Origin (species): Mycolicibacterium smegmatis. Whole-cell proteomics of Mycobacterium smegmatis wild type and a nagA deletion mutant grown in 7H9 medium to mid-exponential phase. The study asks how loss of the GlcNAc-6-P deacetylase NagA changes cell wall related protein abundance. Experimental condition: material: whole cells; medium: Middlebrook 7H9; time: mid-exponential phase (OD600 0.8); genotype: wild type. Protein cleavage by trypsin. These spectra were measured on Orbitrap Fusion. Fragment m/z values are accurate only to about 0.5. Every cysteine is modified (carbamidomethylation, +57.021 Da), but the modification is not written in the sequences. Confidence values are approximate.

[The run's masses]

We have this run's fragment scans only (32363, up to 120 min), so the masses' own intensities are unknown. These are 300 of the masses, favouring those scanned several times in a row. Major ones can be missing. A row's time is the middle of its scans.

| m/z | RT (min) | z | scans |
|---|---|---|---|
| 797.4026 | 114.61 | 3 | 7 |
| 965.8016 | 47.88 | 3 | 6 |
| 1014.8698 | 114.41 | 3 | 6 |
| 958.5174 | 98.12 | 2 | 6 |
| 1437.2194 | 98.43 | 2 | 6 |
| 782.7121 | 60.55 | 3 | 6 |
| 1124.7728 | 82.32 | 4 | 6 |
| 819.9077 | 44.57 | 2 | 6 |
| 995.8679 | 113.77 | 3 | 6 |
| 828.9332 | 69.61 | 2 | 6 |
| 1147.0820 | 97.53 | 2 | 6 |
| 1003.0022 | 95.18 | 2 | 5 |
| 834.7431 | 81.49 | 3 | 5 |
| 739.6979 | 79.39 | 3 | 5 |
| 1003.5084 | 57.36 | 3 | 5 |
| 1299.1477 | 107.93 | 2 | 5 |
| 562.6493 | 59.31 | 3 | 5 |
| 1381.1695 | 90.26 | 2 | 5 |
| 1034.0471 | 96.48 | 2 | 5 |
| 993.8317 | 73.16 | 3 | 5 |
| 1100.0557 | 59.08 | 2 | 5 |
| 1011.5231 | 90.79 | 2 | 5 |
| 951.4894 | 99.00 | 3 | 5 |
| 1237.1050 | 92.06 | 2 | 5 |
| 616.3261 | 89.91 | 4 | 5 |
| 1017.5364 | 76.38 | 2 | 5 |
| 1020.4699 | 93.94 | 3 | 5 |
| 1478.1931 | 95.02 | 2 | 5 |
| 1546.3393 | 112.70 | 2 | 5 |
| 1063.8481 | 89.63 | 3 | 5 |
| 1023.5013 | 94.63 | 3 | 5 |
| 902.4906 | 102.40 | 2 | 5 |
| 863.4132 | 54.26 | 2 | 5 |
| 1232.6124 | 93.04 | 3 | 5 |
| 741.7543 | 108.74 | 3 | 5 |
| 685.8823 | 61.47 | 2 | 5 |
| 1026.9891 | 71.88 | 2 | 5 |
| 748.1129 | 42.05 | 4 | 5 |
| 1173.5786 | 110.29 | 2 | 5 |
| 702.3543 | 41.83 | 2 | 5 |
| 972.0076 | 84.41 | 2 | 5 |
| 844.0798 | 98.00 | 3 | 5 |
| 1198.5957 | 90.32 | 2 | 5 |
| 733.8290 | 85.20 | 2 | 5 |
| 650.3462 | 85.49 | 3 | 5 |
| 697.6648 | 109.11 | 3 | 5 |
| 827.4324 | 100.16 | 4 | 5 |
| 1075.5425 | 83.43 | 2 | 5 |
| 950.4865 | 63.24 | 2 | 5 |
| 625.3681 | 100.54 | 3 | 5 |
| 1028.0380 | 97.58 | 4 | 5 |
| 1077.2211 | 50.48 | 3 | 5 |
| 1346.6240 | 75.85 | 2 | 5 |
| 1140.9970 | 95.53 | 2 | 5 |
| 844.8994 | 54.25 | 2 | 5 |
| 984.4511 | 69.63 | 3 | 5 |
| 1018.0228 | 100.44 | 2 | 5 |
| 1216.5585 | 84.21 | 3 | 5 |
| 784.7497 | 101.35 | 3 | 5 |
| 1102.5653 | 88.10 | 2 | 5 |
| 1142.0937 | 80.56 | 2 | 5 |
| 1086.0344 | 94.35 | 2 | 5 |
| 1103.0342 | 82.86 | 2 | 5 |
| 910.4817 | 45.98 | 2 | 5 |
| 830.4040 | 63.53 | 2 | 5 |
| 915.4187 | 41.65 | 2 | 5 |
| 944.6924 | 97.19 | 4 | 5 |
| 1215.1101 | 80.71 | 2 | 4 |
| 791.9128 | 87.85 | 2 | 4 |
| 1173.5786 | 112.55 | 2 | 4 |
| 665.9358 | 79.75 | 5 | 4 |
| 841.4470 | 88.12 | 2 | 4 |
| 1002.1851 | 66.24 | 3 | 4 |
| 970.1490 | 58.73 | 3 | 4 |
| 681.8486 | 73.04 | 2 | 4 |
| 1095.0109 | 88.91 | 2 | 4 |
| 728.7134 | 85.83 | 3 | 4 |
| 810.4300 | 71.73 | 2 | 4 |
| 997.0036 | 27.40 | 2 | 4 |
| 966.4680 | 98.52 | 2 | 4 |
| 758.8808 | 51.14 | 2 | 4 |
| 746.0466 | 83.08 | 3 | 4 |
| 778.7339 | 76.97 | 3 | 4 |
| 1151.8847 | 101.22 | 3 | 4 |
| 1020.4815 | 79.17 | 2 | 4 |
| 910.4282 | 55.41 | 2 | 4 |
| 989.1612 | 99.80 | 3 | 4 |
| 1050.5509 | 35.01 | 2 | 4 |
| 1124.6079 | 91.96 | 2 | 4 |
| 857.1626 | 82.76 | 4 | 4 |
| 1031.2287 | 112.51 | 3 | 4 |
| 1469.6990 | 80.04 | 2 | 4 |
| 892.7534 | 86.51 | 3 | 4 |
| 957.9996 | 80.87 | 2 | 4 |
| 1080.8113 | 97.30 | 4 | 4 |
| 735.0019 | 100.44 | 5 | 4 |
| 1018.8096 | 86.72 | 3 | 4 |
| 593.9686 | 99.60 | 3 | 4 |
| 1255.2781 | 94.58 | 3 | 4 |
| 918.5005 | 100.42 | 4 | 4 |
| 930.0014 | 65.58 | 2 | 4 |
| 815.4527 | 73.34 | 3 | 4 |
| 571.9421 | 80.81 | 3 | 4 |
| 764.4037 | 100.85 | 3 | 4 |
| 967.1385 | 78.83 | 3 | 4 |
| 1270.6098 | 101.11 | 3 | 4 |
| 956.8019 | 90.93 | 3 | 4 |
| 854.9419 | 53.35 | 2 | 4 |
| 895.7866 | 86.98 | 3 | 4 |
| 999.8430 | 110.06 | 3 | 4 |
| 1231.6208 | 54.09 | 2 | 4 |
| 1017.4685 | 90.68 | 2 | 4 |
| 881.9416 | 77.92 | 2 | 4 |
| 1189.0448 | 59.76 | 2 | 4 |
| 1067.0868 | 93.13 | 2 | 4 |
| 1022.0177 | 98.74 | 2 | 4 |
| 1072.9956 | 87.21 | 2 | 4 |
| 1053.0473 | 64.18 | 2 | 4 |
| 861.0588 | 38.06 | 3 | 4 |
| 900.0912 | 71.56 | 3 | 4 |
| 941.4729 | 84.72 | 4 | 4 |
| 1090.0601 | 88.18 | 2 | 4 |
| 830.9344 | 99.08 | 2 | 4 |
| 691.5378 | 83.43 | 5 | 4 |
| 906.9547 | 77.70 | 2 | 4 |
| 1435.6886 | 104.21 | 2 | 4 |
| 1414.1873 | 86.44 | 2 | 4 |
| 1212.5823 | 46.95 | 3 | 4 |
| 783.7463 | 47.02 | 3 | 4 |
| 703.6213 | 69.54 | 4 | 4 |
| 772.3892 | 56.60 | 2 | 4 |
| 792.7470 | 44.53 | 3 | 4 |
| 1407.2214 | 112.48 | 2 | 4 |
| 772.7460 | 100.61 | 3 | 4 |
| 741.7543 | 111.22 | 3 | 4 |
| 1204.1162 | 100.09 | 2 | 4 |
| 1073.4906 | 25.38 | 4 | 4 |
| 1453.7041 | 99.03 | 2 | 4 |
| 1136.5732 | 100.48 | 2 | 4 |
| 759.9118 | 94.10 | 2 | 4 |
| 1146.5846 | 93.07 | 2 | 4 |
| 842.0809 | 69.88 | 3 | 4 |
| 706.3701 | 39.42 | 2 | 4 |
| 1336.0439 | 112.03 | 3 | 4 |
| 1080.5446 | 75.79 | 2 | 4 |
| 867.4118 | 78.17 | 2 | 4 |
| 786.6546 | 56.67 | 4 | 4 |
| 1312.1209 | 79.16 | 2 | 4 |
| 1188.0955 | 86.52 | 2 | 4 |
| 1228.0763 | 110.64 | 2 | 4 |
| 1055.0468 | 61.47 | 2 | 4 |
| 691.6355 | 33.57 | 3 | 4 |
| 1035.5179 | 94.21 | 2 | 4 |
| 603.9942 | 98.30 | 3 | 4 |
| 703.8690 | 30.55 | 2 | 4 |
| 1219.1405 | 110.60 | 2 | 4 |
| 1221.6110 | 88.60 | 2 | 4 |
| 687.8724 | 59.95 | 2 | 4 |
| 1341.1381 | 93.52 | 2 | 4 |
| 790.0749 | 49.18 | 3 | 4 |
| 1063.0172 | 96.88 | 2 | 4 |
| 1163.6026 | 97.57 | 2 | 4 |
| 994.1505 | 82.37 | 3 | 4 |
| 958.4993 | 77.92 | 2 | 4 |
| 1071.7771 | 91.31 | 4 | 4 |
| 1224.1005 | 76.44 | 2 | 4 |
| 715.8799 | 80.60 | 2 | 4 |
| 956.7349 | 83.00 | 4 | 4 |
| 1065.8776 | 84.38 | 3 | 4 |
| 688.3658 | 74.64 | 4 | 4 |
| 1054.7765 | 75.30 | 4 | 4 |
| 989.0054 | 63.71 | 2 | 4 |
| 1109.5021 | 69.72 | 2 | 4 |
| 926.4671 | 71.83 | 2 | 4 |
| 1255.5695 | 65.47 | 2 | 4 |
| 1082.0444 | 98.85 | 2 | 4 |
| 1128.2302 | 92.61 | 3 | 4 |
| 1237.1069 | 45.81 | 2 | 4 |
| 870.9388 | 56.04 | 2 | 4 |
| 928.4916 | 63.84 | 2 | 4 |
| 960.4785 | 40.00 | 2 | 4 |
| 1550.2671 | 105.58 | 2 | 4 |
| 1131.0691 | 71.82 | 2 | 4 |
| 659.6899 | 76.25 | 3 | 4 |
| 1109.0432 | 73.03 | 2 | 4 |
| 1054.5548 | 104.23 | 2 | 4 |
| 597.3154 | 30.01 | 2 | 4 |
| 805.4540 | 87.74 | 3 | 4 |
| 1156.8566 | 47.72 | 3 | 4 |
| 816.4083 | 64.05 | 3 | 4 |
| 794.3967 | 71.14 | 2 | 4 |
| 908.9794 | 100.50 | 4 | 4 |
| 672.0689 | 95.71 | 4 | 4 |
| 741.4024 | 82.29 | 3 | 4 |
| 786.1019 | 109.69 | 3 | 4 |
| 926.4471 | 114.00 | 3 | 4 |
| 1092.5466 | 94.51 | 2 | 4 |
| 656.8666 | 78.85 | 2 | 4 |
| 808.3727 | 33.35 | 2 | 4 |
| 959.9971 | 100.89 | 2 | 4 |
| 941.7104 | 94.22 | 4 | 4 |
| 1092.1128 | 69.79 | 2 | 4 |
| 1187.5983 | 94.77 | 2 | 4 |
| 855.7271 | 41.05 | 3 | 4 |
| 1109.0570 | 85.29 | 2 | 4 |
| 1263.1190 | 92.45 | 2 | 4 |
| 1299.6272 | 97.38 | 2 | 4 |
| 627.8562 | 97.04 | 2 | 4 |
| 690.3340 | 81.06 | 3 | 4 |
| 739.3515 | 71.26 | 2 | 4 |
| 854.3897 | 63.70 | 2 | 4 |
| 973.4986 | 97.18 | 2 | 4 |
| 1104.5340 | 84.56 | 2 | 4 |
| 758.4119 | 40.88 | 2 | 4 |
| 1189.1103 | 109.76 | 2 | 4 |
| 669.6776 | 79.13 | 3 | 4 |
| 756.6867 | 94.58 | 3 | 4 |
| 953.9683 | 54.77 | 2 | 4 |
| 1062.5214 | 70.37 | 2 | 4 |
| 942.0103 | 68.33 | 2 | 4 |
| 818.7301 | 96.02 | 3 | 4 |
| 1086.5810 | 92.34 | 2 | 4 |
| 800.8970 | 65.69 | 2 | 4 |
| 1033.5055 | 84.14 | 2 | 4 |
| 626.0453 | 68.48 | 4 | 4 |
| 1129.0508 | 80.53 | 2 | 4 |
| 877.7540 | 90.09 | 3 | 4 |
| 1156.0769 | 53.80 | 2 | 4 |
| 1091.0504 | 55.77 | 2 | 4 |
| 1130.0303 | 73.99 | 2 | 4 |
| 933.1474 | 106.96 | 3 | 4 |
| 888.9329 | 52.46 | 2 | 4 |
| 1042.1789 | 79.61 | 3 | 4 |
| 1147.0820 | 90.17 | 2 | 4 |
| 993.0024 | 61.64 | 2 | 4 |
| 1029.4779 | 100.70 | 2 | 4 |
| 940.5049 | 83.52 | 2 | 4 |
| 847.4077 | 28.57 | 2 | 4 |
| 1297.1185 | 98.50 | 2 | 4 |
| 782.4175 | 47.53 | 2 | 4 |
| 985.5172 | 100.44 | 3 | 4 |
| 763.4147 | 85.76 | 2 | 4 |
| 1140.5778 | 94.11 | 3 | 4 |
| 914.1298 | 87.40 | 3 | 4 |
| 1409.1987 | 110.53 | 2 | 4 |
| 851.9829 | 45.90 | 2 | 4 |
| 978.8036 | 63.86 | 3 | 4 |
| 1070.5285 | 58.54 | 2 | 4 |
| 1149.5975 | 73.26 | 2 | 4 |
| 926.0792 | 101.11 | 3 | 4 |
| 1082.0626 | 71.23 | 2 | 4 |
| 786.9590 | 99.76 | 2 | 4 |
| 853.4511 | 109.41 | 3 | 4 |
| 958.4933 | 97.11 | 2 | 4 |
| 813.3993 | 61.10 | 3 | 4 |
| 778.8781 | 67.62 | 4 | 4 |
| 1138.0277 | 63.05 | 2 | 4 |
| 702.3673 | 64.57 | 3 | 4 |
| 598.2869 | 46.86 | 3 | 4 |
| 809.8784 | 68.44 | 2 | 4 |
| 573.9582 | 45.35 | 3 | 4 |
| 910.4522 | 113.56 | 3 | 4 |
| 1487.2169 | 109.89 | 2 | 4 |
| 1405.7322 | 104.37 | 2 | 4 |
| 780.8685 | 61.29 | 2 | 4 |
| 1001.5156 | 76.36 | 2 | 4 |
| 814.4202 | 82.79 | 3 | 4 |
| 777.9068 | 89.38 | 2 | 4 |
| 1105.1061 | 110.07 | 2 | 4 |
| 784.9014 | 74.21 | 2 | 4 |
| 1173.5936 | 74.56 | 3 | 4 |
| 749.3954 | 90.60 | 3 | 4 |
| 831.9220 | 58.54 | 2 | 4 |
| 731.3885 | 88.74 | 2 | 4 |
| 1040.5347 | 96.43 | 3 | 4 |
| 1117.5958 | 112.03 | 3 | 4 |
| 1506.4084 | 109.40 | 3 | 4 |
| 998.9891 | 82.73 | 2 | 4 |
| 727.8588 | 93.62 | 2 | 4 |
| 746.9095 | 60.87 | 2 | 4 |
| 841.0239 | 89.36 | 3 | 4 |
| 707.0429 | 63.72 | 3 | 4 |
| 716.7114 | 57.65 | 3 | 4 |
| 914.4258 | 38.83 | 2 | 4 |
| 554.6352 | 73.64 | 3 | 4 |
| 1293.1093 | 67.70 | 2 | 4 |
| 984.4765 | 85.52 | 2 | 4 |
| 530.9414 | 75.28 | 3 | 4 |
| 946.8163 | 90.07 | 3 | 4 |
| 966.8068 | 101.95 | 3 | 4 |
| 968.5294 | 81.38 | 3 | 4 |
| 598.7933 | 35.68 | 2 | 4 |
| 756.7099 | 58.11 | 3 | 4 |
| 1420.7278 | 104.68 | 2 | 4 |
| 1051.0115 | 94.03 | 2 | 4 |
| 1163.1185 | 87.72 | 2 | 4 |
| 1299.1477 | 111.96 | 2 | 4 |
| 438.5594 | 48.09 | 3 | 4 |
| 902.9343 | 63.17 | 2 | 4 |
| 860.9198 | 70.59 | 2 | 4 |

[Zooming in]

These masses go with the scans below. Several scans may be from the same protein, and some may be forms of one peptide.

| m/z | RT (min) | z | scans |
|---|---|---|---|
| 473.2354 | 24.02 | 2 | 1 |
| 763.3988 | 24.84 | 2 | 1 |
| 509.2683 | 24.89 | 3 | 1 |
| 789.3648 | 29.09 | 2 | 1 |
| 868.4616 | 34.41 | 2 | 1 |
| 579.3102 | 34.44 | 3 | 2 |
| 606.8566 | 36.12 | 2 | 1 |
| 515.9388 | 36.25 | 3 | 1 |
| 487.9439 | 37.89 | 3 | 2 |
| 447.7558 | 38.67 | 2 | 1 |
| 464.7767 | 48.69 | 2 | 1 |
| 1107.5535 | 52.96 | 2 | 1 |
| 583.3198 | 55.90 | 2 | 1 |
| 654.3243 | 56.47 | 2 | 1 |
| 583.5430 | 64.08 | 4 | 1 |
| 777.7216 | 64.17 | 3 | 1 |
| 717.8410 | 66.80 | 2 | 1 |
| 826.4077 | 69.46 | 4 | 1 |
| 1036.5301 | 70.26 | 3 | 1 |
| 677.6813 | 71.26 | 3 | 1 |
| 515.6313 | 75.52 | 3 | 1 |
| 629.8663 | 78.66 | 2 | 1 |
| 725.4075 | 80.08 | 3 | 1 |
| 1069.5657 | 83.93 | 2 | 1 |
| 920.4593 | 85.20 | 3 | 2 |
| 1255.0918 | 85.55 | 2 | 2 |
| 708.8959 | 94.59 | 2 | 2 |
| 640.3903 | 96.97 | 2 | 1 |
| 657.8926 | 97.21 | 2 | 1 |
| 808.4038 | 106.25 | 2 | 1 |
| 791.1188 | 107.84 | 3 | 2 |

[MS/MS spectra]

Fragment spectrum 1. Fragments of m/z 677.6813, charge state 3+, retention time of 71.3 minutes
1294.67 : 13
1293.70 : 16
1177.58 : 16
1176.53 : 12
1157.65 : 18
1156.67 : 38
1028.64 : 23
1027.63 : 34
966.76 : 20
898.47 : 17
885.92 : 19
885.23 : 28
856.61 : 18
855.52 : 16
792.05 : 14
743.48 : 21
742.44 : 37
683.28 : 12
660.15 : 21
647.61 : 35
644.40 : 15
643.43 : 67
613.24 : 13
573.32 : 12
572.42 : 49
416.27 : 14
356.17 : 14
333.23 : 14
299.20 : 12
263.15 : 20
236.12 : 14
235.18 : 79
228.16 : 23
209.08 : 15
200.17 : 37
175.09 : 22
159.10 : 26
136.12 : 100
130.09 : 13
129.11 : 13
Peptide call: VYGEFAAHEGDIVAGVIQR
Estimated probability: 0.99
Fragment matches: 136.12 -> imm(Y), 175.09 -> y1, 235.18 -> a2, 263.15 -> b2, 416.27 -> y3, 572.42 -> y5, 573.32 -> y5 isotope, 643.43 -> y6, 644.40 -> y6 isotope, 647.61 -> y12++, 683.28 -> y13++, 742.44 -> y7, 743.48 -> y7 isotope, 792.05 -> y15++, 855.52 -> y8, 856.61 -> y16++, 885.23 -> y17++, 966.76 -> y18++, 1027.63 -> y10, 1028.64 -> y10 isotope, 1156.67 -> y11, 1157.65 -> y11 isotope, 1176.53 -> b11, 1293.70 -> y12, 1294.67 -> y12 isotope

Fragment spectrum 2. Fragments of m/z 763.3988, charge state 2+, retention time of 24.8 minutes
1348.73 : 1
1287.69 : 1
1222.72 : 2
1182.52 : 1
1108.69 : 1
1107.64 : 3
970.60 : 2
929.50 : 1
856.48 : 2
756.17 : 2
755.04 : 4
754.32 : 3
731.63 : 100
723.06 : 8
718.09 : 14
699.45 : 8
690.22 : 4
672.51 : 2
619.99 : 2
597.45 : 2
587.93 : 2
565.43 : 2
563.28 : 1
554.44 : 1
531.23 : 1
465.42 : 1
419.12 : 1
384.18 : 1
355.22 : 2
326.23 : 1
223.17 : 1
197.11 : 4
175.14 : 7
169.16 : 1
Peptide call: M[+15.9949]RDHNSTAPVLIR
Estimated probability: 0.99
Fragment matches: 175.14 -> y1, 597.45 -> y5, 690.22 -> y12++, 754.32 -> precursor-H2O++, 970.60 -> y9, 1107.64 -> y10, 1108.69 -> y10 isotope, 1222.72 -> y11

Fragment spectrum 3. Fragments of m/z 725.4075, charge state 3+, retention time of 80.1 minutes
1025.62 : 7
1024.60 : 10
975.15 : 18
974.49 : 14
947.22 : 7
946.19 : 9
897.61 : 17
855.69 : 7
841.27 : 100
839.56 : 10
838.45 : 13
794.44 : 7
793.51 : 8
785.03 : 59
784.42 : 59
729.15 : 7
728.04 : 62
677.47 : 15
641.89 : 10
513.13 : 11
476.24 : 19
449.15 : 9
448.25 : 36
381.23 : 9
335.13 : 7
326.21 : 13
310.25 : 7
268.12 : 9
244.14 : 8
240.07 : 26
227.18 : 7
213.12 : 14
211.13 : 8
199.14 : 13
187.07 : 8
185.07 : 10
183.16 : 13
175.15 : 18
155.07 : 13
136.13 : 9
Peptide call: EPGPILITASSNRPPAVLWR
Estimated probability: 0.99
Fragment matches: 175.15 -> y1, 199.14 -> a2, 227.18 -> b2, 381.23 -> b4, 476.24 -> b5-H2O, 641.89 -> y11++, 677.47 -> y12++, 728.04 -> y13++, 784.42 -> y14++, 793.51 -> a8, 838.45 -> y7, 841.27 -> y15++, 897.61 -> y16++, 946.19 -> y17++, 974.49 -> y18++

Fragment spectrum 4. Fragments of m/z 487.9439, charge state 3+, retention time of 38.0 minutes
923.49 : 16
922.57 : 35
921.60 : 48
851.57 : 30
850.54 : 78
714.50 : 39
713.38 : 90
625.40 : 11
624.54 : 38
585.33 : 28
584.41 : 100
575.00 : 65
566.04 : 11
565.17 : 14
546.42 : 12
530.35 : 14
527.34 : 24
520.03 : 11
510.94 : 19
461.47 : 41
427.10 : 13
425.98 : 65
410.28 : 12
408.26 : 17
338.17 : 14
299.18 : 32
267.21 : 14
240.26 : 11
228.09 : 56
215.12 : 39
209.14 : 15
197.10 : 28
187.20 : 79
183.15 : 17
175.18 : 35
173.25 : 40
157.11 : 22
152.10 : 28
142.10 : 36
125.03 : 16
Peptide call: LTVGAVAHEGPIAAR
Estimated probability: 0.99
Fragment matches: 157.11 -> y1-H2O, 175.18 -> y1, 187.20 -> a2, 197.10 -> b2-H2O, 215.12 -> b2, 299.18 -> y3-H2O, 425.98 -> y8++, 461.47 -> y9++, 510.94 -> y10++, 527.34 -> y5, 546.42 -> y11++, 575.00 -> y12++, 584.41 -> y6, 585.33 -> y6 isotope, 624.54 -> y13++, 713.38 -> y7, 714.50 -> y7 isotope, 850.54 -> y8, 851.57 -> y8 isotope, 921.60 -> y9, 922.57 -> y9 isotope

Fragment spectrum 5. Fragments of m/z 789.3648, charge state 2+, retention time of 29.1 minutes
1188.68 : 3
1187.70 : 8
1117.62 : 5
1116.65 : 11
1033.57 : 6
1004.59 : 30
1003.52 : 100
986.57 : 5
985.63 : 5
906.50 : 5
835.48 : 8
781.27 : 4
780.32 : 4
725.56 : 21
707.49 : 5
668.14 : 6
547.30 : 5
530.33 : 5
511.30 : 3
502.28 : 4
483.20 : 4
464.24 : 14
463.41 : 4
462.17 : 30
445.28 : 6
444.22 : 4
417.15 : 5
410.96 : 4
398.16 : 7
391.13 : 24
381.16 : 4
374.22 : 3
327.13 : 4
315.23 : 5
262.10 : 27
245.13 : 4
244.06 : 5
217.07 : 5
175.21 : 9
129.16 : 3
Peptide call: M[+15.9949]NEALPAGAGADTSTR
Estimated probability: 0.99
Fragment matches: 175.21 -> y1, 244.06 -> b2-H2O, 262.10 -> b2, 374.22 -> b3-NH3, 391.13 -> b3, 444.22 -> b4-H2O, 445.28 -> b4-NH3, 462.17 -> b4, 464.24 -> y4, 502.28 -> y11++, 547.30 -> a5, 707.49 -> y7, 725.56 -> b7-H2O, 835.48 -> y9, 906.50 -> y10, 985.63 -> y11-H2O, 986.57 -> y11-NH3, 1003.52 -> y11, 1004.59 -> y11 isotope, 1116.65 -> y12, 1117.62 -> y12 isotope, 1187.70 -> y13, 1188.68 -> y13 isotope

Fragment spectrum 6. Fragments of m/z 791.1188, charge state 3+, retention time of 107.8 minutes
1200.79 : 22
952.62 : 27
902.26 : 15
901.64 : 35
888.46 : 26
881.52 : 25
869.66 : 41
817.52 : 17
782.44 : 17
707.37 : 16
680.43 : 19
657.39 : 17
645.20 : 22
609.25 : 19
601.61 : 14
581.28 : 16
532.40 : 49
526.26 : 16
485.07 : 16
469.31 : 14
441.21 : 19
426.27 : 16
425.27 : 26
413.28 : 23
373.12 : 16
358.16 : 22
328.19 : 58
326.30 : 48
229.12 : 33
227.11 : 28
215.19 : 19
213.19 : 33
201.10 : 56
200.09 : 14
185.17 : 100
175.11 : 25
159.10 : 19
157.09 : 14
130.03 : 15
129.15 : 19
Peptide call: LVDIEPEVVIAQLAHVIPIM[+15.9949]R
Estimated probability: 0.99
Fragment matches: 157.09 -> y1-H2O, 175.11 -> y1, 185.17 -> a2, 213.19 -> b2, 328.19 -> b3, 413.28 -> a4, 441.21 -> b4, 526.26 -> y14+++, 532.40 -> y4, 601.61 -> y16+++, 881.52 -> y7, 901.64 -> y16++, 952.62 -> y8

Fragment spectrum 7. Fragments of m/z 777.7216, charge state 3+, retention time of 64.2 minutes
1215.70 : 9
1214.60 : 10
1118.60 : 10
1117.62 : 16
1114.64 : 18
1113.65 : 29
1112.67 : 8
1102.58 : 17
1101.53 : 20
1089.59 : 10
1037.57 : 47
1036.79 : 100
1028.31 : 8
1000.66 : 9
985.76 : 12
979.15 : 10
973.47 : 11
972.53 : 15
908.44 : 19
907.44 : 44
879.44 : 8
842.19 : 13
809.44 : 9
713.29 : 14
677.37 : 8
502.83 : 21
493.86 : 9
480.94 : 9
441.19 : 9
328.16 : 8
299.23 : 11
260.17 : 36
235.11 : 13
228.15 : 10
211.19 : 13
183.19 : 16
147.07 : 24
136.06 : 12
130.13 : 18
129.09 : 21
Peptide call: VYREETEPLLEYYRDDLK
Estimated probability: 0.99
Fragment matches: 129.09 -> y1-H2O, 136.06 -> imm(Y), 147.07 -> y1, 235.11 -> a2, 260.17 -> y2, 502.83 -> b8++, 677.37 -> b5, 713.29 -> y11++, 809.44 -> y6, 879.44 -> a7, 907.44 -> b7, 908.44 -> b7 isotope, 972.53 -> y7, 973.47 -> y7 isotope, 979.15 -> b15++, 1036.79 -> b16++, 1101.53 -> y8, 1102.58 -> y8 isotope, 1117.62 -> b9, 1118.60 -> b9 isotope, 1214.60 -> y9, 1215.70 -> y9 isotope

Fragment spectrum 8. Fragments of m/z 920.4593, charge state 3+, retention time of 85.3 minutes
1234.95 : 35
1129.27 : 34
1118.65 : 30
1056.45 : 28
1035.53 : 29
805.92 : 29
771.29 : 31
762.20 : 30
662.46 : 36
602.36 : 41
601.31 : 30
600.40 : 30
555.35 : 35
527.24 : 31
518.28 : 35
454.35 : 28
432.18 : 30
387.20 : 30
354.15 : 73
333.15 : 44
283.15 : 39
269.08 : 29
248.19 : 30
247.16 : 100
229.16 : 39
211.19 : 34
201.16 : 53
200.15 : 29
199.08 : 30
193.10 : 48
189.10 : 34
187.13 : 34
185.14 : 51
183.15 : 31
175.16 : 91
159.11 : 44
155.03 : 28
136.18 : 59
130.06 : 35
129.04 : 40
Peptide call: AALEHLLDAHLASGEPVSWEDTEIR
Estimated probability: 0.60
Other contenders: other (0.40)
Fragment matches: 159.11 -> imm(W), 175.16 -> y1, 432.18 -> b8++, 518.28 -> y4, 762.20 -> y6, 1035.53 -> y8

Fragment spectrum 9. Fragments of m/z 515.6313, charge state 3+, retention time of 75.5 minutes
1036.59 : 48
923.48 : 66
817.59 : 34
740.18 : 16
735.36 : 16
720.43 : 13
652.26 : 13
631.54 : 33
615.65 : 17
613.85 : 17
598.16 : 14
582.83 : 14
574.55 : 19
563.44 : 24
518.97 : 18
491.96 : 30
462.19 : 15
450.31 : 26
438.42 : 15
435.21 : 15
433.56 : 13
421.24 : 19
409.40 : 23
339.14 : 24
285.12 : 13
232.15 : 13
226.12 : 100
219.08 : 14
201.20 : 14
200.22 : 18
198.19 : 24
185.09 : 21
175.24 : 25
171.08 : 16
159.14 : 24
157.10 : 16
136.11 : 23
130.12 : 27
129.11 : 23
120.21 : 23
Peptide call: LGIPQISTGDLFRK
Estimated probability: 0.99
Fragment matches: 120.21 -> imm(F), 129.11 -> y1-H2O, 130.12 -> y1-NH3, 171.08 -> b2, 226.12 -> y3++, 285.12 -> y2-H2O, 450.31 -> y3, 462.19 -> y8++, 491.96 -> b10++, 518.97 -> y9++, 563.44 -> y4, 582.83 -> y10++, 631.54 -> y11++, 735.36 -> y6, 923.48 -> y8, 1036.59 -> y9

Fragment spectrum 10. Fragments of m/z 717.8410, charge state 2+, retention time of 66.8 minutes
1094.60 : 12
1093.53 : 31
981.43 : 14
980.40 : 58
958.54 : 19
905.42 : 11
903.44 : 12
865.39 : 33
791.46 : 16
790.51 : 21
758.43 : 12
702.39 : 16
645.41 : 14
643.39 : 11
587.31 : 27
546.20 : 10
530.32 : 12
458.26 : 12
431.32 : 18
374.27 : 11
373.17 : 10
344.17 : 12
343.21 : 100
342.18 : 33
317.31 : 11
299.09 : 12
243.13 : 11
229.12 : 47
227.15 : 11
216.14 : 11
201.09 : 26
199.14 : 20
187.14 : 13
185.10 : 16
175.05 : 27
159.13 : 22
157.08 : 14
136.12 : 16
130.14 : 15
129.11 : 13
Peptide call: IDIIDYDEDPAR
Estimated probability: 0.99
Fragment matches: 136.12 -> imm(Y), 157.08 -> y1-H2O, 175.05 -> y1, 201.09 -> a2, 229.12 -> b2, 342.18 -> b3, 343.21 -> y3, 458.26 -> y4, 587.31 -> y5, 702.39 -> y6, 865.39 -> y7, 980.40 -> y8, 981.43 -> y8 isotope, 1093.53 -> y9, 1094.60 -> y9 isotope

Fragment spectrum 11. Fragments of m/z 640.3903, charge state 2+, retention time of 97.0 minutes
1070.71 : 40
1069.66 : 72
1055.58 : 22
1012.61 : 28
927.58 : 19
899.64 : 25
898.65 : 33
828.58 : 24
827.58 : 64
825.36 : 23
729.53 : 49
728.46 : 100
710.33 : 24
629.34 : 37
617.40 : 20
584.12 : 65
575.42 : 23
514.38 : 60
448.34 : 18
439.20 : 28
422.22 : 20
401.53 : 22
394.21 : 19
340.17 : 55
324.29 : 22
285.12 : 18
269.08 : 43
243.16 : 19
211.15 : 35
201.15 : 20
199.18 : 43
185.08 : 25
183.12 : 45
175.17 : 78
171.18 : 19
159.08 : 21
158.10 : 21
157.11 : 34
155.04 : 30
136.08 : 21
Peptide call: LPGNAVVDILLR
Estimated probability: 0.99
Fragment matches: 157.11 -> y1-H2O, 175.17 -> y1, 183.12 -> a2, 211.15 -> b2, 514.38 -> y4, 584.12 -> y11++, 629.34 -> y5, 728.46 -> y6, 729.53 -> y6 isotope, 827.58 -> y7, 828.58 -> y7 isotope, 898.65 -> y8, 1012.61 -> y9, 1069.66 -> y10, 1070.71 -> y10 isotope

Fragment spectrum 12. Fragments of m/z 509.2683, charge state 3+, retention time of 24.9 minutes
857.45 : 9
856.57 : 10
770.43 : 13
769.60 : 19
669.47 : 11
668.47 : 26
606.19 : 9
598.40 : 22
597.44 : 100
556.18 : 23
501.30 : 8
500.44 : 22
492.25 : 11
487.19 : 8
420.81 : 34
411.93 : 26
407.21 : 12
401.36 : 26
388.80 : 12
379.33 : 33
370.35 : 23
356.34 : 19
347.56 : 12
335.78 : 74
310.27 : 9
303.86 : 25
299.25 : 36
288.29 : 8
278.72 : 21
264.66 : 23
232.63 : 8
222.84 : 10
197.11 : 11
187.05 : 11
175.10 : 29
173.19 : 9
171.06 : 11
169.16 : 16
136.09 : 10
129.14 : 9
Peptide call: M[+15.9949]RDHNSTAPVLIR
Estimated probability: 0.99
Fragment matches: 175.10 -> y1, 278.72 -> b4++, 288.29 -> y2, 299.25 -> y5++, 335.78 -> b5++, 379.33 -> b6++, 401.36 -> y3, 420.81 -> b7-H2O++, 500.44 -> y4, 501.30 -> y4 isotope, 556.18 -> b4, 597.44 -> y5, 598.40 -> y5 isotope, 668.47 -> y6, 669.47 -> y6 isotope, 769.60 -> y7, 856.57 -> y8

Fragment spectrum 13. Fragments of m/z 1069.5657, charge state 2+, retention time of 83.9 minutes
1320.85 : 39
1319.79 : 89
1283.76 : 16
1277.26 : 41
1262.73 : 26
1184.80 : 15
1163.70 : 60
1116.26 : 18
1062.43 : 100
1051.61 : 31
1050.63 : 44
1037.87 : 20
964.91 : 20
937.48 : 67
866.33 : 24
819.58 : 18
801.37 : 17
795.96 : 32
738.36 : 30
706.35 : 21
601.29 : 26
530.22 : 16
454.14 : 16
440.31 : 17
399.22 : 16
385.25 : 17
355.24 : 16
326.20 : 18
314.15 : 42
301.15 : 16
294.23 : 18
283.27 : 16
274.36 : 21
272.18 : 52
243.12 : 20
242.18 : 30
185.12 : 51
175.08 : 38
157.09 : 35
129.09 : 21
Peptide call: ALEYATGLGVLIAQHAEEPR
Estimated probability: 0.99
Fragment matches: 157.09 -> a2, 175.08 -> y1, 185.12 -> b2, 272.18 -> y2, 314.15 -> b3, 530.22 -> y4 or b5-H2O, 601.29 -> y5, 706.35 -> b7, 738.36 -> y6, 795.96 -> y15++, 801.37 -> b8-H2O, 819.58 -> b8, 866.33 -> y7, 937.48 -> y8, 1050.63 -> y9, 1051.61 -> y9 isotope, 1163.70 -> y10, 1262.73 -> y11, 1319.79 -> y12, 1320.85 -> y12 isotope

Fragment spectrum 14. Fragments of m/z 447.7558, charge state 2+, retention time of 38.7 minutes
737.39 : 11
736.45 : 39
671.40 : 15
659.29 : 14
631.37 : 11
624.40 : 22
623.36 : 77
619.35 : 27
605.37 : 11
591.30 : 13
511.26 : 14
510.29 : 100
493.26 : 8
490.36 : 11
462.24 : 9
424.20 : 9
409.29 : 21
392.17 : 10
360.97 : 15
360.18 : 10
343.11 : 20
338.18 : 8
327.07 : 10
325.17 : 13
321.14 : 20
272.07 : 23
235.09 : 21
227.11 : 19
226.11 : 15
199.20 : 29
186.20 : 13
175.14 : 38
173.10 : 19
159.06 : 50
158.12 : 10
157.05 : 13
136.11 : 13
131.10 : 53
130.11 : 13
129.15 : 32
Peptide call: SALLTAYR
Estimated probability: 0.99
Fragment matches: 131.10 -> a2, 136.11 -> imm(Y), 157.05 -> y1-H2O, 159.06 -> b2, 175.14 -> y1, 272.07 -> b3, 321.14 -> y2-NH3, 338.18 -> y2, 392.17 -> y3-NH3, 409.29 -> y3, 493.26 -> y4-NH3, 510.29 -> y4, 511.26 -> y4 isotope, 605.37 -> y5-H2O, 623.36 -> y5, 624.40 -> y5 isotope, 736.45 -> y6, 737.39 -> y6 isotope

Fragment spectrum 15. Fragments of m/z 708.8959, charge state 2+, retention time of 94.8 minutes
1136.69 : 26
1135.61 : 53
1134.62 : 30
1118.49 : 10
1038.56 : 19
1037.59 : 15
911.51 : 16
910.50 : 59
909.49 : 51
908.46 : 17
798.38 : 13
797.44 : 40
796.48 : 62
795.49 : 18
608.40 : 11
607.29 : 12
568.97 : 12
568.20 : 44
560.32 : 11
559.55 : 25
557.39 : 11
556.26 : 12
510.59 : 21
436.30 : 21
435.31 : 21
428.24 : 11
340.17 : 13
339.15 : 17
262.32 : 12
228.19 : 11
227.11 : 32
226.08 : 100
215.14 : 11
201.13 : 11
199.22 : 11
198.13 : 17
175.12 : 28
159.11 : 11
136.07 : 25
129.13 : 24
Compared with scan 9, this peptide measures about 128.09 Da lighter. Moved by the same mass: scan 9's y4 to 435.31 (y3 here), y6 to 607.29 (y5 here), y8 to 795.49 (y7 here), y9 to 908.46 (y8 here).
Peptide call: LGIPQISTGDLFR
Estimated probability: 0.90
Fragment matches: 175.12 -> y1, 435.31 -> y3, 607.29 -> y5, 795.49 -> y7, 908.46 -> y8

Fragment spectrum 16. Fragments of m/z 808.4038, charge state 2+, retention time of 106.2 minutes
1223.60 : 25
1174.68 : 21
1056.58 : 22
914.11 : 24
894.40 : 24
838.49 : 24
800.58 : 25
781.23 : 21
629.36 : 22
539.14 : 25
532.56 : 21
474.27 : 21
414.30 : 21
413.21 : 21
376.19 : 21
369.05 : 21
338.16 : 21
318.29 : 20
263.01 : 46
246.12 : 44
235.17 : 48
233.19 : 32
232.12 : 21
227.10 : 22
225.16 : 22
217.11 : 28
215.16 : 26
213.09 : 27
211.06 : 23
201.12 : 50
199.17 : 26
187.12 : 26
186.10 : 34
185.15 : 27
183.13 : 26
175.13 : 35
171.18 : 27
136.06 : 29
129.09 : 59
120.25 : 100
Peptide call: FDEFNKLTIDFLGG
Estimated probability: 0.90
Fragment matches: 235.17 -> a2, 246.12 -> y3, 263.01 -> b2, 376.19 -> y4-NH3, 539.14 -> b4, 781.23 -> b6, 894.40 -> b7, 1223.60 -> b10

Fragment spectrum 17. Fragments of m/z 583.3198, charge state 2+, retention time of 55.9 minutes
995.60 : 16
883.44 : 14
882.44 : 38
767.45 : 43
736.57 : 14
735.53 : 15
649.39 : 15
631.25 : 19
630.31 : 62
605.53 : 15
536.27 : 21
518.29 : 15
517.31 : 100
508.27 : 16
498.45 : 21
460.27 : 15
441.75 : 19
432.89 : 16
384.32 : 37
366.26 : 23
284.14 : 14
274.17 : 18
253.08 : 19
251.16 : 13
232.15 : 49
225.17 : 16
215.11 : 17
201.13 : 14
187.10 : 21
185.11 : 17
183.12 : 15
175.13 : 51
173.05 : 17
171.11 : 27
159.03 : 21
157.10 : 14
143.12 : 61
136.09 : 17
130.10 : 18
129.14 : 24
Peptide call: GLLDHLGVEGR
Estimated probability: 0.99
Fragment matches: 143.12 -> a2, 157.10 -> y1-H2O, 171.11 -> b2, 175.13 -> y1, 215.11 -> y2-NH3, 232.15 -> y2, 284.14 -> b3, 384.32 -> y7++, 432.89 -> y8-H2O++, 441.75 -> y8++, 460.27 -> y4, 498.45 -> y9++, 508.27 -> a5, 517.31 -> y5, 536.27 -> b5, 630.31 -> y6, 631.25 -> y6 isotope, 649.39 -> b6, 767.45 -> y7, 882.44 -> y8, 883.44 -> y8 isotope, 995.60 -> y9

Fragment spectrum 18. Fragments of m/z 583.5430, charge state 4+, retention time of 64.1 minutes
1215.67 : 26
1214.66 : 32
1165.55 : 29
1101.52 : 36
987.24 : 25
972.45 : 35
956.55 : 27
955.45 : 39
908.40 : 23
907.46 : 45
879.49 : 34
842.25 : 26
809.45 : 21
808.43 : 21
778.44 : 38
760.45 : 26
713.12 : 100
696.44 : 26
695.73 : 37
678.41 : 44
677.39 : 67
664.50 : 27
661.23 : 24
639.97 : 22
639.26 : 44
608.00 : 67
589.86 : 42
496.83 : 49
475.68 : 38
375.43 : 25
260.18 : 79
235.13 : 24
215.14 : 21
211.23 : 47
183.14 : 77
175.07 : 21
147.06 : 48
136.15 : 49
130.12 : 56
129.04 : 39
Same neutral mass as scan 7, in a different charge state and at about the same time. Recurring here: scan 7's b7, y1, y2, y6, y7, y8, y9 and y11++.
Peptide call: VYREETEPLLEYYRDDLK
Estimated probability: 0.99
Fragment matches: 129.04 -> y1-H2O, 136.15 -> imm(Y), 147.06 -> y1, 235.13 -> a2, 260.18 -> y2, 375.43 -> y3, 475.68 -> y11+++, 608.00 -> y9++, 664.50 -> y10++, 677.39 -> b5, 713.12 -> y11++, 760.45 -> b6-H2O, 778.44 -> b6, 809.45 -> y6, 907.46 -> b7, 908.40 -> b7 isotope, 955.45 -> y7-NH3, 956.55 -> y7-NH3 isotope, 972.45 -> y7, 1101.52 -> y8, 1214.66 -> y9, 1215.67 -> y9 isotope

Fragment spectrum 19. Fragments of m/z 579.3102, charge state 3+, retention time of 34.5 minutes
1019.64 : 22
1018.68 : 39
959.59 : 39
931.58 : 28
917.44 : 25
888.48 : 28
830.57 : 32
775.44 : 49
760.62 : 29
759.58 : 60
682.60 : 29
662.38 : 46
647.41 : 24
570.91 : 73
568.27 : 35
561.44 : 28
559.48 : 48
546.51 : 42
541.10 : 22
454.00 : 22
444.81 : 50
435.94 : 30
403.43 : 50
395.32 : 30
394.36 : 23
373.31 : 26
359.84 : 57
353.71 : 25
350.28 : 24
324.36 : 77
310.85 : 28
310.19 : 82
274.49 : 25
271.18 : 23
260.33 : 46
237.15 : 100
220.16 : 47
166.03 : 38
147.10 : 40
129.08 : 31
Peptide call: VHICHASTAGTVELLK
Estimated probability: 0.99
Fragment matches: 129.08 -> y1-H2O, 147.10 -> y1, 237.15 -> b2, 260.33 -> y2, 324.36 -> b5++, 350.28 -> b3, 359.84 -> b6++, 373.31 -> y3, 403.43 -> b7++, 444.81 -> b8-H2O++, 454.00 -> b8++, 546.51 -> y15+++, 559.48 -> b11-H2O++, 568.27 -> b11++, 647.41 -> b5, 682.60 -> b13++, 759.58 -> y7, 760.62 -> y7 isotope, 830.57 -> y8, 888.48 -> b8-H2O, 931.58 -> y9, 1018.68 -> y10, 1019.64 -> y10 isotope

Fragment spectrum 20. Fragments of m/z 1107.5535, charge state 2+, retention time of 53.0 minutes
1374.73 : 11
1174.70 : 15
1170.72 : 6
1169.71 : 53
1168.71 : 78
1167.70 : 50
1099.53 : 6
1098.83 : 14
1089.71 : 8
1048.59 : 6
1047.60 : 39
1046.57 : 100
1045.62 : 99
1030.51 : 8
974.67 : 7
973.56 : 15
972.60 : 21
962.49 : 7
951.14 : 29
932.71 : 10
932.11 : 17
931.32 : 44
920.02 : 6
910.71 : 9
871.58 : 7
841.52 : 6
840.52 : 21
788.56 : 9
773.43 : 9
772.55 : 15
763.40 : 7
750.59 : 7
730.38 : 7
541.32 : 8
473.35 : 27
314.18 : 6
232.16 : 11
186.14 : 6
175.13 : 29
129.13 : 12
Peptide call: LAEARPSDSVLSEEAADNLAR
Estimated probability: 0.90
Fragment matches: 175.13 -> y1, 314.18 -> b3, 473.35 -> y4, 541.32 -> b5, 730.38 -> y7, 840.52 -> b8, 871.58 -> b17++, 951.14 -> y18++, 1098.83 -> precursor-H2O++, 1099.53 -> precursor-NH3++, 1374.73 -> y13

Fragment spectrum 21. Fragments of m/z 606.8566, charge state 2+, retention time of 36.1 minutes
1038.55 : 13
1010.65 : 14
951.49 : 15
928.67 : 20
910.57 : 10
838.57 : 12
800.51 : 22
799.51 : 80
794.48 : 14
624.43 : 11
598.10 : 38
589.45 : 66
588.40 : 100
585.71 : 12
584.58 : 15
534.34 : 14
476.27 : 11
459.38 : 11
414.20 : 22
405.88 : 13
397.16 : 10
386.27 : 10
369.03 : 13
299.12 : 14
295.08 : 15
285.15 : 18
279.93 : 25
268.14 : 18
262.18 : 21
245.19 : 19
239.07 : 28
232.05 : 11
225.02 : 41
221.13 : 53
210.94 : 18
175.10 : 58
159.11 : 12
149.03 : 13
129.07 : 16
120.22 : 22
Peptide call: GAREPLITLSR
Estimated probability: 0.99
Fragment matches: 129.07 -> b2, 175.10 -> y1, 245.19 -> y2-NH3, 262.18 -> y2, 268.14 -> b3-NH3, 285.15 -> b3, 386.27 -> a4, 397.16 -> b4-NH3, 414.20 -> b4, 476.27 -> y4, 598.10 -> precursor-H2O++, 624.43 -> b6, 799.51 -> y7, 800.51 -> y7 isotope, 838.57 -> b8, 910.57 -> y8-H2O, 928.67 -> y8, 951.49 -> b9, 1010.65 -> a10, 1038.55 -> b10

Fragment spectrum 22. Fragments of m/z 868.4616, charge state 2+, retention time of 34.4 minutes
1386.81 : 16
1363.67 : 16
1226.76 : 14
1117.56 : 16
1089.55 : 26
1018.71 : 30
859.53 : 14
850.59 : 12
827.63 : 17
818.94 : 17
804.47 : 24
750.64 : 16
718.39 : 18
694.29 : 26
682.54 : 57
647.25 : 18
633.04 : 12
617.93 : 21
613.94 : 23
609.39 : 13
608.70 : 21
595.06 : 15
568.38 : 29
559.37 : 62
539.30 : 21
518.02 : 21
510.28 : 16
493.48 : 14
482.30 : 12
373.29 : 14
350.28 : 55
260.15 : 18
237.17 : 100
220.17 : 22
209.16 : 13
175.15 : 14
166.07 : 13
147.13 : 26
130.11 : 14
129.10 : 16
The same neutral mass as scan 19, at another charge and at about the same time. Recurring here: that scan's b3, b5, b11++, b13++, y1, y2, y3 and y10.
Peptide call: VHICHASTAGTVELLK
Estimated probability: 0.99
Fragment matches: 129.10 -> y1-H2O, 147.13 -> y1, 209.16 -> a2, 220.17 -> b2-NH3, 237.17 -> b2, 260.15 -> y2, 350.28 -> b3, 373.29 -> y3, 482.30 -> a4, 510.28 -> b4, 518.02 -> b10++, 559.37 -> b11-H2O++, 568.38 -> b11++, 613.94 -> y12++, 617.93 -> b12++, 647.25 -> b5, 682.54 -> b13++, 718.39 -> b6, 750.64 -> y14++, 818.94 -> y15++, 859.53 -> precursor-H2O++, 1018.71 -> y10, 1089.55 -> y11, 1117.56 -> b11-H2O, 1226.76 -> y12, 1363.67 -> b13, 1386.81 -> y13

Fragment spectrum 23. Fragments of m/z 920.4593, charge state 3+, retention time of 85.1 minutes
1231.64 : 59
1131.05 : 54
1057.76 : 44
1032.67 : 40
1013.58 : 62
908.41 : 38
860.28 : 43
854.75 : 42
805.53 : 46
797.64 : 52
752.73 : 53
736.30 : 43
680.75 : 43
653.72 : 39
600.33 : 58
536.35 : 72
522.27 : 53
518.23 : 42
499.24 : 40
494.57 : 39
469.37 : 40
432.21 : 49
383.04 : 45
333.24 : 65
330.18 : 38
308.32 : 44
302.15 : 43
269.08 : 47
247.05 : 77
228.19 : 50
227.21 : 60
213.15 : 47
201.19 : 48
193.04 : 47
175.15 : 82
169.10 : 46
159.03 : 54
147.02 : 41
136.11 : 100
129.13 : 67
Peptide call: AALEHLLDAHLASGEPVSWEDTEIR
Estimated probability: 0.90
Fragment matches: 159.03 -> imm(W), 175.15 -> y1, 432.21 -> b8++, 518.23 -> y4, 522.27 -> b5, 536.35 -> b10++, 752.73 -> y13++, 1231.64 -> y10

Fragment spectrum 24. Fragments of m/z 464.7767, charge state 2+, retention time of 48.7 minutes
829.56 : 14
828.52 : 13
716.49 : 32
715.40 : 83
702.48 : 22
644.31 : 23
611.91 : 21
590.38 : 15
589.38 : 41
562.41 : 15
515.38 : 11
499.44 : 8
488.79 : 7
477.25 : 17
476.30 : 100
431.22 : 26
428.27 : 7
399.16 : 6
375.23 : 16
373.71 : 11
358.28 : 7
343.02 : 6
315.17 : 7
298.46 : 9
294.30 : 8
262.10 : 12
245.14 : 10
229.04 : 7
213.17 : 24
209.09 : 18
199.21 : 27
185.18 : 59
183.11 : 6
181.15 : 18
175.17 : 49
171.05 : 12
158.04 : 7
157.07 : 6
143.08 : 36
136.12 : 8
Relative to scan 21, the neutral mass is about 284.16 Da lighter. Recurring here: scan 21's y1, y2 and y4.
Peptide call: EPLITLSR
Estimated probability: 0.99
Fragment matches: 157.07 -> y1-H2O, 158.04 -> y1-NH3, 175.17 -> y1, 199.21 -> a2, 209.09 -> b2-H2O, 245.14 -> y2-NH3, 262.10 -> y2, 358.28 -> y3-NH3, 375.23 -> y3, 476.30 -> y4, 477.25 -> y4 isotope, 589.38 -> y5, 590.38 -> y5 isotope, 702.48 -> y6

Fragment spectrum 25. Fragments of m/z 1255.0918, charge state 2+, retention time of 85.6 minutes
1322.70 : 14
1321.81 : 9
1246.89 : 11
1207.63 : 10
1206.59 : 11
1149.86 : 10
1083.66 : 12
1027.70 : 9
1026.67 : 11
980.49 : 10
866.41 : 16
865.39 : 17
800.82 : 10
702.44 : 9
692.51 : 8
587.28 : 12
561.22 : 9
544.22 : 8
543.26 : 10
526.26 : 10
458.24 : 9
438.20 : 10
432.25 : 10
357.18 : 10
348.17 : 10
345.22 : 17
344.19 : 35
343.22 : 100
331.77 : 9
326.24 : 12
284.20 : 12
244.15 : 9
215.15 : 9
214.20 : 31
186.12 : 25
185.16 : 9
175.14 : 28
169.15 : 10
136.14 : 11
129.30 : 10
Against scan 10, this peptide measures about 1074.50 Da heavier. The peaks in common include that scan's y1, y3, y4, y5, y6, y7 and y8.
Peptide call: NVMSELSGEKIDIIDYDEDPAR
Estimated probability: 0.99
Fragment matches: 136.14 -> imm(Y), 175.14 -> y1, 186.12 -> a2, 214.20 -> b2, 326.24 -> y3-NH3, 343.22 -> y3, 345.22 -> b3, 432.25 -> b4, 458.24 -> y4, 543.26 -> b5-H2O, 561.22 -> b5, 587.28 -> y5, 702.44 -> y6, 865.39 -> y7, 980.49 -> y8, 1026.67 -> b18++, 1206.59 -> y10, 1207.63 -> y10 isotope

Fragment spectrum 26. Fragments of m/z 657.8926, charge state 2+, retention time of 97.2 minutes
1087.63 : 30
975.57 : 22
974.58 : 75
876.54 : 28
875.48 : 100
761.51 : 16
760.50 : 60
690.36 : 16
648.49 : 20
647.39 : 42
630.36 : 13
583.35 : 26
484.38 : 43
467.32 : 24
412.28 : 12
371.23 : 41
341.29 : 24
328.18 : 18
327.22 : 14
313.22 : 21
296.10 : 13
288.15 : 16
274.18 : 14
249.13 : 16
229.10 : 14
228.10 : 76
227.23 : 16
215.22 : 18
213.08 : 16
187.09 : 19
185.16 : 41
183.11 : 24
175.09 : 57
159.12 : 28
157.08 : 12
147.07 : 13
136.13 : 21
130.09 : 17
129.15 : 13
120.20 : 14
Peptide call: AGVLVDLYPLVR
Estimated probability: 0.99
Fragment matches: 129.15 -> b2, 136.13 -> imm(Y), 157.08 -> y1-H2O, 175.09 -> y1, 228.10 -> b3, 274.18 -> y2, 313.22 -> a4, 341.29 -> b4, 412.28 -> a5, 467.32 -> y4-NH3, 484.38 -> y4, 630.36 -> y5-NH3, 647.39 -> y5, 648.49 -> y5 isotope, 760.50 -> y6, 761.51 -> y6 isotope, 875.48 -> y7, 876.54 -> y7 isotope, 974.58 -> y8, 975.57 -> y8 isotope, 1087.63 -> y9

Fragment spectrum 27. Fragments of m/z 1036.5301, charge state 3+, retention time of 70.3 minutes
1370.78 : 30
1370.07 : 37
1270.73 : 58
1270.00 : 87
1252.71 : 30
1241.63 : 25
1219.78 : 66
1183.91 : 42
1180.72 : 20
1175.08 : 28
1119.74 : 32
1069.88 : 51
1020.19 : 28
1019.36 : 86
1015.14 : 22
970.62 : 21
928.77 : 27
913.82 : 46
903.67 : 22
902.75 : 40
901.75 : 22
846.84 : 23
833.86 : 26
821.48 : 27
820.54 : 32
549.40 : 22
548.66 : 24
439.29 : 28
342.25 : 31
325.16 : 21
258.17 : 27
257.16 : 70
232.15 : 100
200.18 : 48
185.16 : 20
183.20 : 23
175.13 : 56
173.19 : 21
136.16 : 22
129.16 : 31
Peptide call: AQGISITAEVTPHHLLLDDSRLETYDGR
Estimated probability: 0.90
Fragment matches: 136.16 -> imm(Y), 175.13 -> y1, 183.20 -> b2-NH3, 200.18 -> b2, 232.15 -> y2, 257.16 -> b3, 439.29 -> b5-H2O, 548.66 -> y9++, 833.86 -> y14++, 846.84 -> y22+++, 901.75 -> y15++, 913.82 -> y24+++, 970.62 -> b10 or y16++, 1019.36 -> y17++, 1069.88 -> y18++, 1175.08 -> y20-NH3++ or y20-H2O++, 1183.91 -> y20++, 1270.00 -> y22++, 1370.07 -> y24++

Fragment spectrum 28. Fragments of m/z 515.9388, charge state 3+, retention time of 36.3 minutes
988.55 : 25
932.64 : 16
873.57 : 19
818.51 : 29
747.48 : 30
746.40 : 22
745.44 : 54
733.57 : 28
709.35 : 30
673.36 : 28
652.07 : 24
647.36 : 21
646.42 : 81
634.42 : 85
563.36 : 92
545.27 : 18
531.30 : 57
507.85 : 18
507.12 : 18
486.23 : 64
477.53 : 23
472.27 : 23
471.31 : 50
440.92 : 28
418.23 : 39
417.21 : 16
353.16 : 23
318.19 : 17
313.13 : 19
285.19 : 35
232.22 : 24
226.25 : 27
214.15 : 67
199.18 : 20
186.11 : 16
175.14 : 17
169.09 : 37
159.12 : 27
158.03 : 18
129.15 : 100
Peptide call: KDGGTVDKVDIWGR
Estimated probability: 0.99
Fragment matches: 158.03 -> y1-NH3, 159.12 -> imm(W), 175.14 -> y1, 214.15 -> y2-H2O, 226.25 -> b2-H2O, 232.22 -> y2, 418.23 -> y3, 531.30 -> y4, 646.42 -> y5, 647.36 -> y5 isotope, 652.07 -> y12++, 673.36 -> b7, 709.35 -> y13++, 745.44 -> y6, 746.40 -> y6 isotope, 873.57 -> y7, 988.55 -> y8

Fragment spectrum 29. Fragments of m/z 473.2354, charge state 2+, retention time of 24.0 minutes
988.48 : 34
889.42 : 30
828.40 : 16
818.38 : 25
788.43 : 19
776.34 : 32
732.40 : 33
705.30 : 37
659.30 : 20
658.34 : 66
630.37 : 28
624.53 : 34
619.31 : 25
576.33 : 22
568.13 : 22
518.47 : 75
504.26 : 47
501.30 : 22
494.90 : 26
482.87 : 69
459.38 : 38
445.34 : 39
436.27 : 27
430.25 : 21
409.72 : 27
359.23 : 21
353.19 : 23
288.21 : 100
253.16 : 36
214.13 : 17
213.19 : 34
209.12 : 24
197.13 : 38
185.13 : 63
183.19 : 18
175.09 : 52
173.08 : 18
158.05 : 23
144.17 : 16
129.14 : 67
Peptide call: EAEDAAALR
Estimated probability: 0.99
Fragment matches: 158.05 -> y1-NH3, 173.08 -> a2, 175.09 -> y1, 183.19 -> b2-H2O, 288.21 -> y2, 359.23 -> y3, 430.25 -> y4, 445.34 -> b4, 501.30 -> y5, 630.37 -> a7, 658.34 -> b7, 659.30 -> b7 isotope

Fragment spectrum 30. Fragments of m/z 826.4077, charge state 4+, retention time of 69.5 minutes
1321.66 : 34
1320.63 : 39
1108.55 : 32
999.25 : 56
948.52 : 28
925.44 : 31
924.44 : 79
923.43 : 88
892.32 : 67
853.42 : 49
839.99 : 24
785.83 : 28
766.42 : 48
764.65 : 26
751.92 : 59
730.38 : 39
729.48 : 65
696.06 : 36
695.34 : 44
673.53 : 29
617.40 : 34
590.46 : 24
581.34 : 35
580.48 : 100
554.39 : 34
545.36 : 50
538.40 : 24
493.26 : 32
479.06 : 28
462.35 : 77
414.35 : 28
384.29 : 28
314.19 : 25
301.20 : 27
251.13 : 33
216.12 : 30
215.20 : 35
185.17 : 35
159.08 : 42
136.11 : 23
Peptide call: LHYHEAGDPSAQTIVLLHGGGPGAASWSNFGR
Estimated probability: 0.90
Fragment matches: 136.11 -> imm(Y), 159.08 -> imm(W), 251.13 -> b2, 414.35 -> b3, 462.35 -> b8++, 493.26 -> y4, 554.39 -> b10++, 580.48 -> y5, 581.34 -> y5 isotope, 729.48 -> y15++, 766.42 -> y6, 785.83 -> y16++, 853.42 -> y7, 892.32 -> y18++, 923.43 -> b8, 924.44 -> y8, 925.44 -> y8 isotope, 948.52 -> y19++, 999.25 -> y20++, 1320.63 -> y14, 1321.66 -> y14 isotope

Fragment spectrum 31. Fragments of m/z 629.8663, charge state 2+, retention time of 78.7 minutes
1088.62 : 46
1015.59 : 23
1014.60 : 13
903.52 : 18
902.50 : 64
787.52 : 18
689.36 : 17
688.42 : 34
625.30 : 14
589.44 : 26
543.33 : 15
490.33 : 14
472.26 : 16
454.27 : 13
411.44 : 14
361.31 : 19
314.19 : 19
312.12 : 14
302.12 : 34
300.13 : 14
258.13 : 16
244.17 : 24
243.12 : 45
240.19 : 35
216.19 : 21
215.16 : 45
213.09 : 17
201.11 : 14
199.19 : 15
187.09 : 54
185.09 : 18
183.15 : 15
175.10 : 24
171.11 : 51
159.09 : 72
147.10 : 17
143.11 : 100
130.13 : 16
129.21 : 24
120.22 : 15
Peptide call: GISVDVVVETIK
Estimated probability: 0.99
Fragment matches: 143.11 -> a2, 147.10 -> y1, 171.11 -> b2, 240.19 -> b3-H2O, 243.12 -> y2-NH3, 258.13 -> b3, 361.31 -> y3, 454.27 -> b5-H2O, 472.26 -> b5, 490.33 -> y4, 543.33 -> a6, 589.44 -> y5, 688.42 -> y6, 689.36 -> y6 isotope, 787.52 -> y7, 902.50 -> y8, 903.52 -> y8 isotope, 1088.62 -> y10

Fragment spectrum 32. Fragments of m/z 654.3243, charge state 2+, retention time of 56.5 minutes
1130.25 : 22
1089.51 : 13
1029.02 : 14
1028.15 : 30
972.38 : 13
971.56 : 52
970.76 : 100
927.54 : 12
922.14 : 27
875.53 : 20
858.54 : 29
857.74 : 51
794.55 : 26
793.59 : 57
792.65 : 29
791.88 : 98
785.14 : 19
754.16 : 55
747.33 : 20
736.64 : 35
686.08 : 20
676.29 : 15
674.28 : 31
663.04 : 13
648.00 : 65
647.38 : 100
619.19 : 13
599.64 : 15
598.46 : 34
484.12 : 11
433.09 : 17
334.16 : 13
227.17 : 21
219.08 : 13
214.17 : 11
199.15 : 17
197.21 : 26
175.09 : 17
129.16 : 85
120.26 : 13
Peptide call: FADVQAGELAMR
Estimated probability: 0.90
Fragment matches: 175.09 -> y1, 219.08 -> b2, 334.16 -> b3, 433.09 -> b4, 619.19 -> y5, 676.29 -> y6, 747.33 -> y7, 875.53 -> y8, 1089.51 -> y10

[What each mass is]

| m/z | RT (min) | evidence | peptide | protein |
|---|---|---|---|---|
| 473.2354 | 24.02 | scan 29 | EAEDAAALR | pyrC |
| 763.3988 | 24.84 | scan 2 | M[+15.9949]RDHNSTAPVLIR | pyrC |
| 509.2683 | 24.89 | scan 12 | M[+15.9949]RDHNSTAPVLIR | pyrC |
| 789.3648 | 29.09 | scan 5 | M[+15.9949]NEALPAGAGADTSTR | Transcriptional regulator, TetR family protein (A0QVF2) |
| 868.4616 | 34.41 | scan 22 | VHICHASTAGTVELLK | pyrC |
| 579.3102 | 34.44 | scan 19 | VHICHASTAGTVELLK | pyrC |
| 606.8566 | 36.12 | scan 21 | GAREPLITLSR | nusA |
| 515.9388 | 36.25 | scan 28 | KDGGTVDKVDIWGR | rpsF |
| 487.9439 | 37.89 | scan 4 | LTVGAVAHEGPIAAR | pyrC |
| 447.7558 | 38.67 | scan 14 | SALLTAYR | nusA |
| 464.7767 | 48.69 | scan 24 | EPLITLSR | nusA |
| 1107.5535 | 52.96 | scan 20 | LAEARPSDSVLSEEAADNLAR | cysQ |
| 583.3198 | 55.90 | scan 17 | GLLDHLGVEGR | 2-hydroxy-6-ketonona-2,4-dienedioic acid hydrolase (A0R523) |
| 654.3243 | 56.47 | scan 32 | FADVQAGELAMR | 2-hydroxy-6-ketonona-2,4-dienedioic acid hydrolase (A0R523) |
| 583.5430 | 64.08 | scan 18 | VYREETEPLLEYYRDDLK | adk |
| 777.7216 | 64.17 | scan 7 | VYREETEPLLEYYRDDLK | adk |
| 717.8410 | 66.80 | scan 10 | IDIIDYDEDPAR | nusA |
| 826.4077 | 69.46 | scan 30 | LHYHEAGDPSAQTIVLLHGGGPGAASWSNFGR | 2-hydroxy-6-ketonona-2,4-dienedioic acid hydrolase (A0R523) |
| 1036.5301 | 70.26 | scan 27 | AQGISITAEVTPHHLLLDDSRLETYDGR | pyrC |
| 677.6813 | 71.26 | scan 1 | VYGEFAAHEGDIVAGVIQR | nusA |
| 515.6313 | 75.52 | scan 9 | LGIPQISTGDLFRK | adk |
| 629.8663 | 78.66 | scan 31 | GISVDVVVETIK | nusA |
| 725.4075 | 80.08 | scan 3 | EPGPILITASSNRPPAVLWR | cysQ |
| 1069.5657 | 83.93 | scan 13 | ALEYATGLGVLIAQHAEEPR | pyrC |
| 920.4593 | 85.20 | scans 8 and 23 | AALEHLLDAHLASGEPVSWEDTEIR | ATPase (I7GDF3) |
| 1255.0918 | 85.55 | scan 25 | NVMSELSGEKIDIIDYDEDPAR | nusA |
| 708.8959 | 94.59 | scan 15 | LGIPQISTGDLFR | adk |
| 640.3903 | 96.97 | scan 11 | LPGNAVVDILLR | ATPase (I7GDF3) |
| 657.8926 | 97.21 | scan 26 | AGVLVDLYPLVR | ATPase (I7GDF3) |
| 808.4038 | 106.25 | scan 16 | FDEFNKLTIDFLGG | 2-hydroxy-6-ketonona-2,4-dienedioic acid hydrolase (A0R523) |
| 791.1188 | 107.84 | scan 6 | LVDIEPEVVIAQLAHVIPIM[+15.9949]R | Transcriptional regulator, TetR family protein (A0QVF2) |

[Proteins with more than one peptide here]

- Scans 1, 10, 14, 21, 24, 25 and 31: 7 peptides of Transcription termination/antitermination protein NusA (nusA, I7G703). These scans cover residues 16-35, 103-121, 173-183 and 245-266 of its 343 residues.
- Scans 2, 4, 12, 13, 19, 22, 27 and 29: 6 peptides of Dihydroorotase (pyrC, I7GAC5). These scans cover residues 1-13, 171-205, 234-249, 253-280 and 289-297 of its 444 residues.
- Scans 3 and 20: 2 peptides of 3'(2'),5-bisphosphonucleoside 3'(2')-phosphohydrolase (cysQ, I7FGK6). These scans cover residues 51-71 and 140-159 of its 253 residues.
- Scans 5 and 6: 2 peptides of Transcriptional regulator, TetR family protein (MSMEG_2553, A0QVF2). These scans cover residues 1-16 and 109-129 of its 182 residues.
- Scans 7, 9, 15 and 18: 3 peptides of Adenylate kinase (adk, A0QSH8). These scans cover residues 24-37 and 143-160 of its 181 residues.
- Scans 11, 23 and 26: 3 peptides of ATPase (MSMEI_4917, I7GDF3). These scans cover residues 193-217, 418-429 and 722-733 of its 1149 residues. Scan 8 may belong here too.
- Scans 16, 17, 30 and 32: 4 peptides of 2-hydroxy-6-ketonona-2,4-dienedioic acid hydrolase (MSMEG_6037, A0R523). These scans cover residues 16-59, 100-110 and 279-292 of its 292 residues.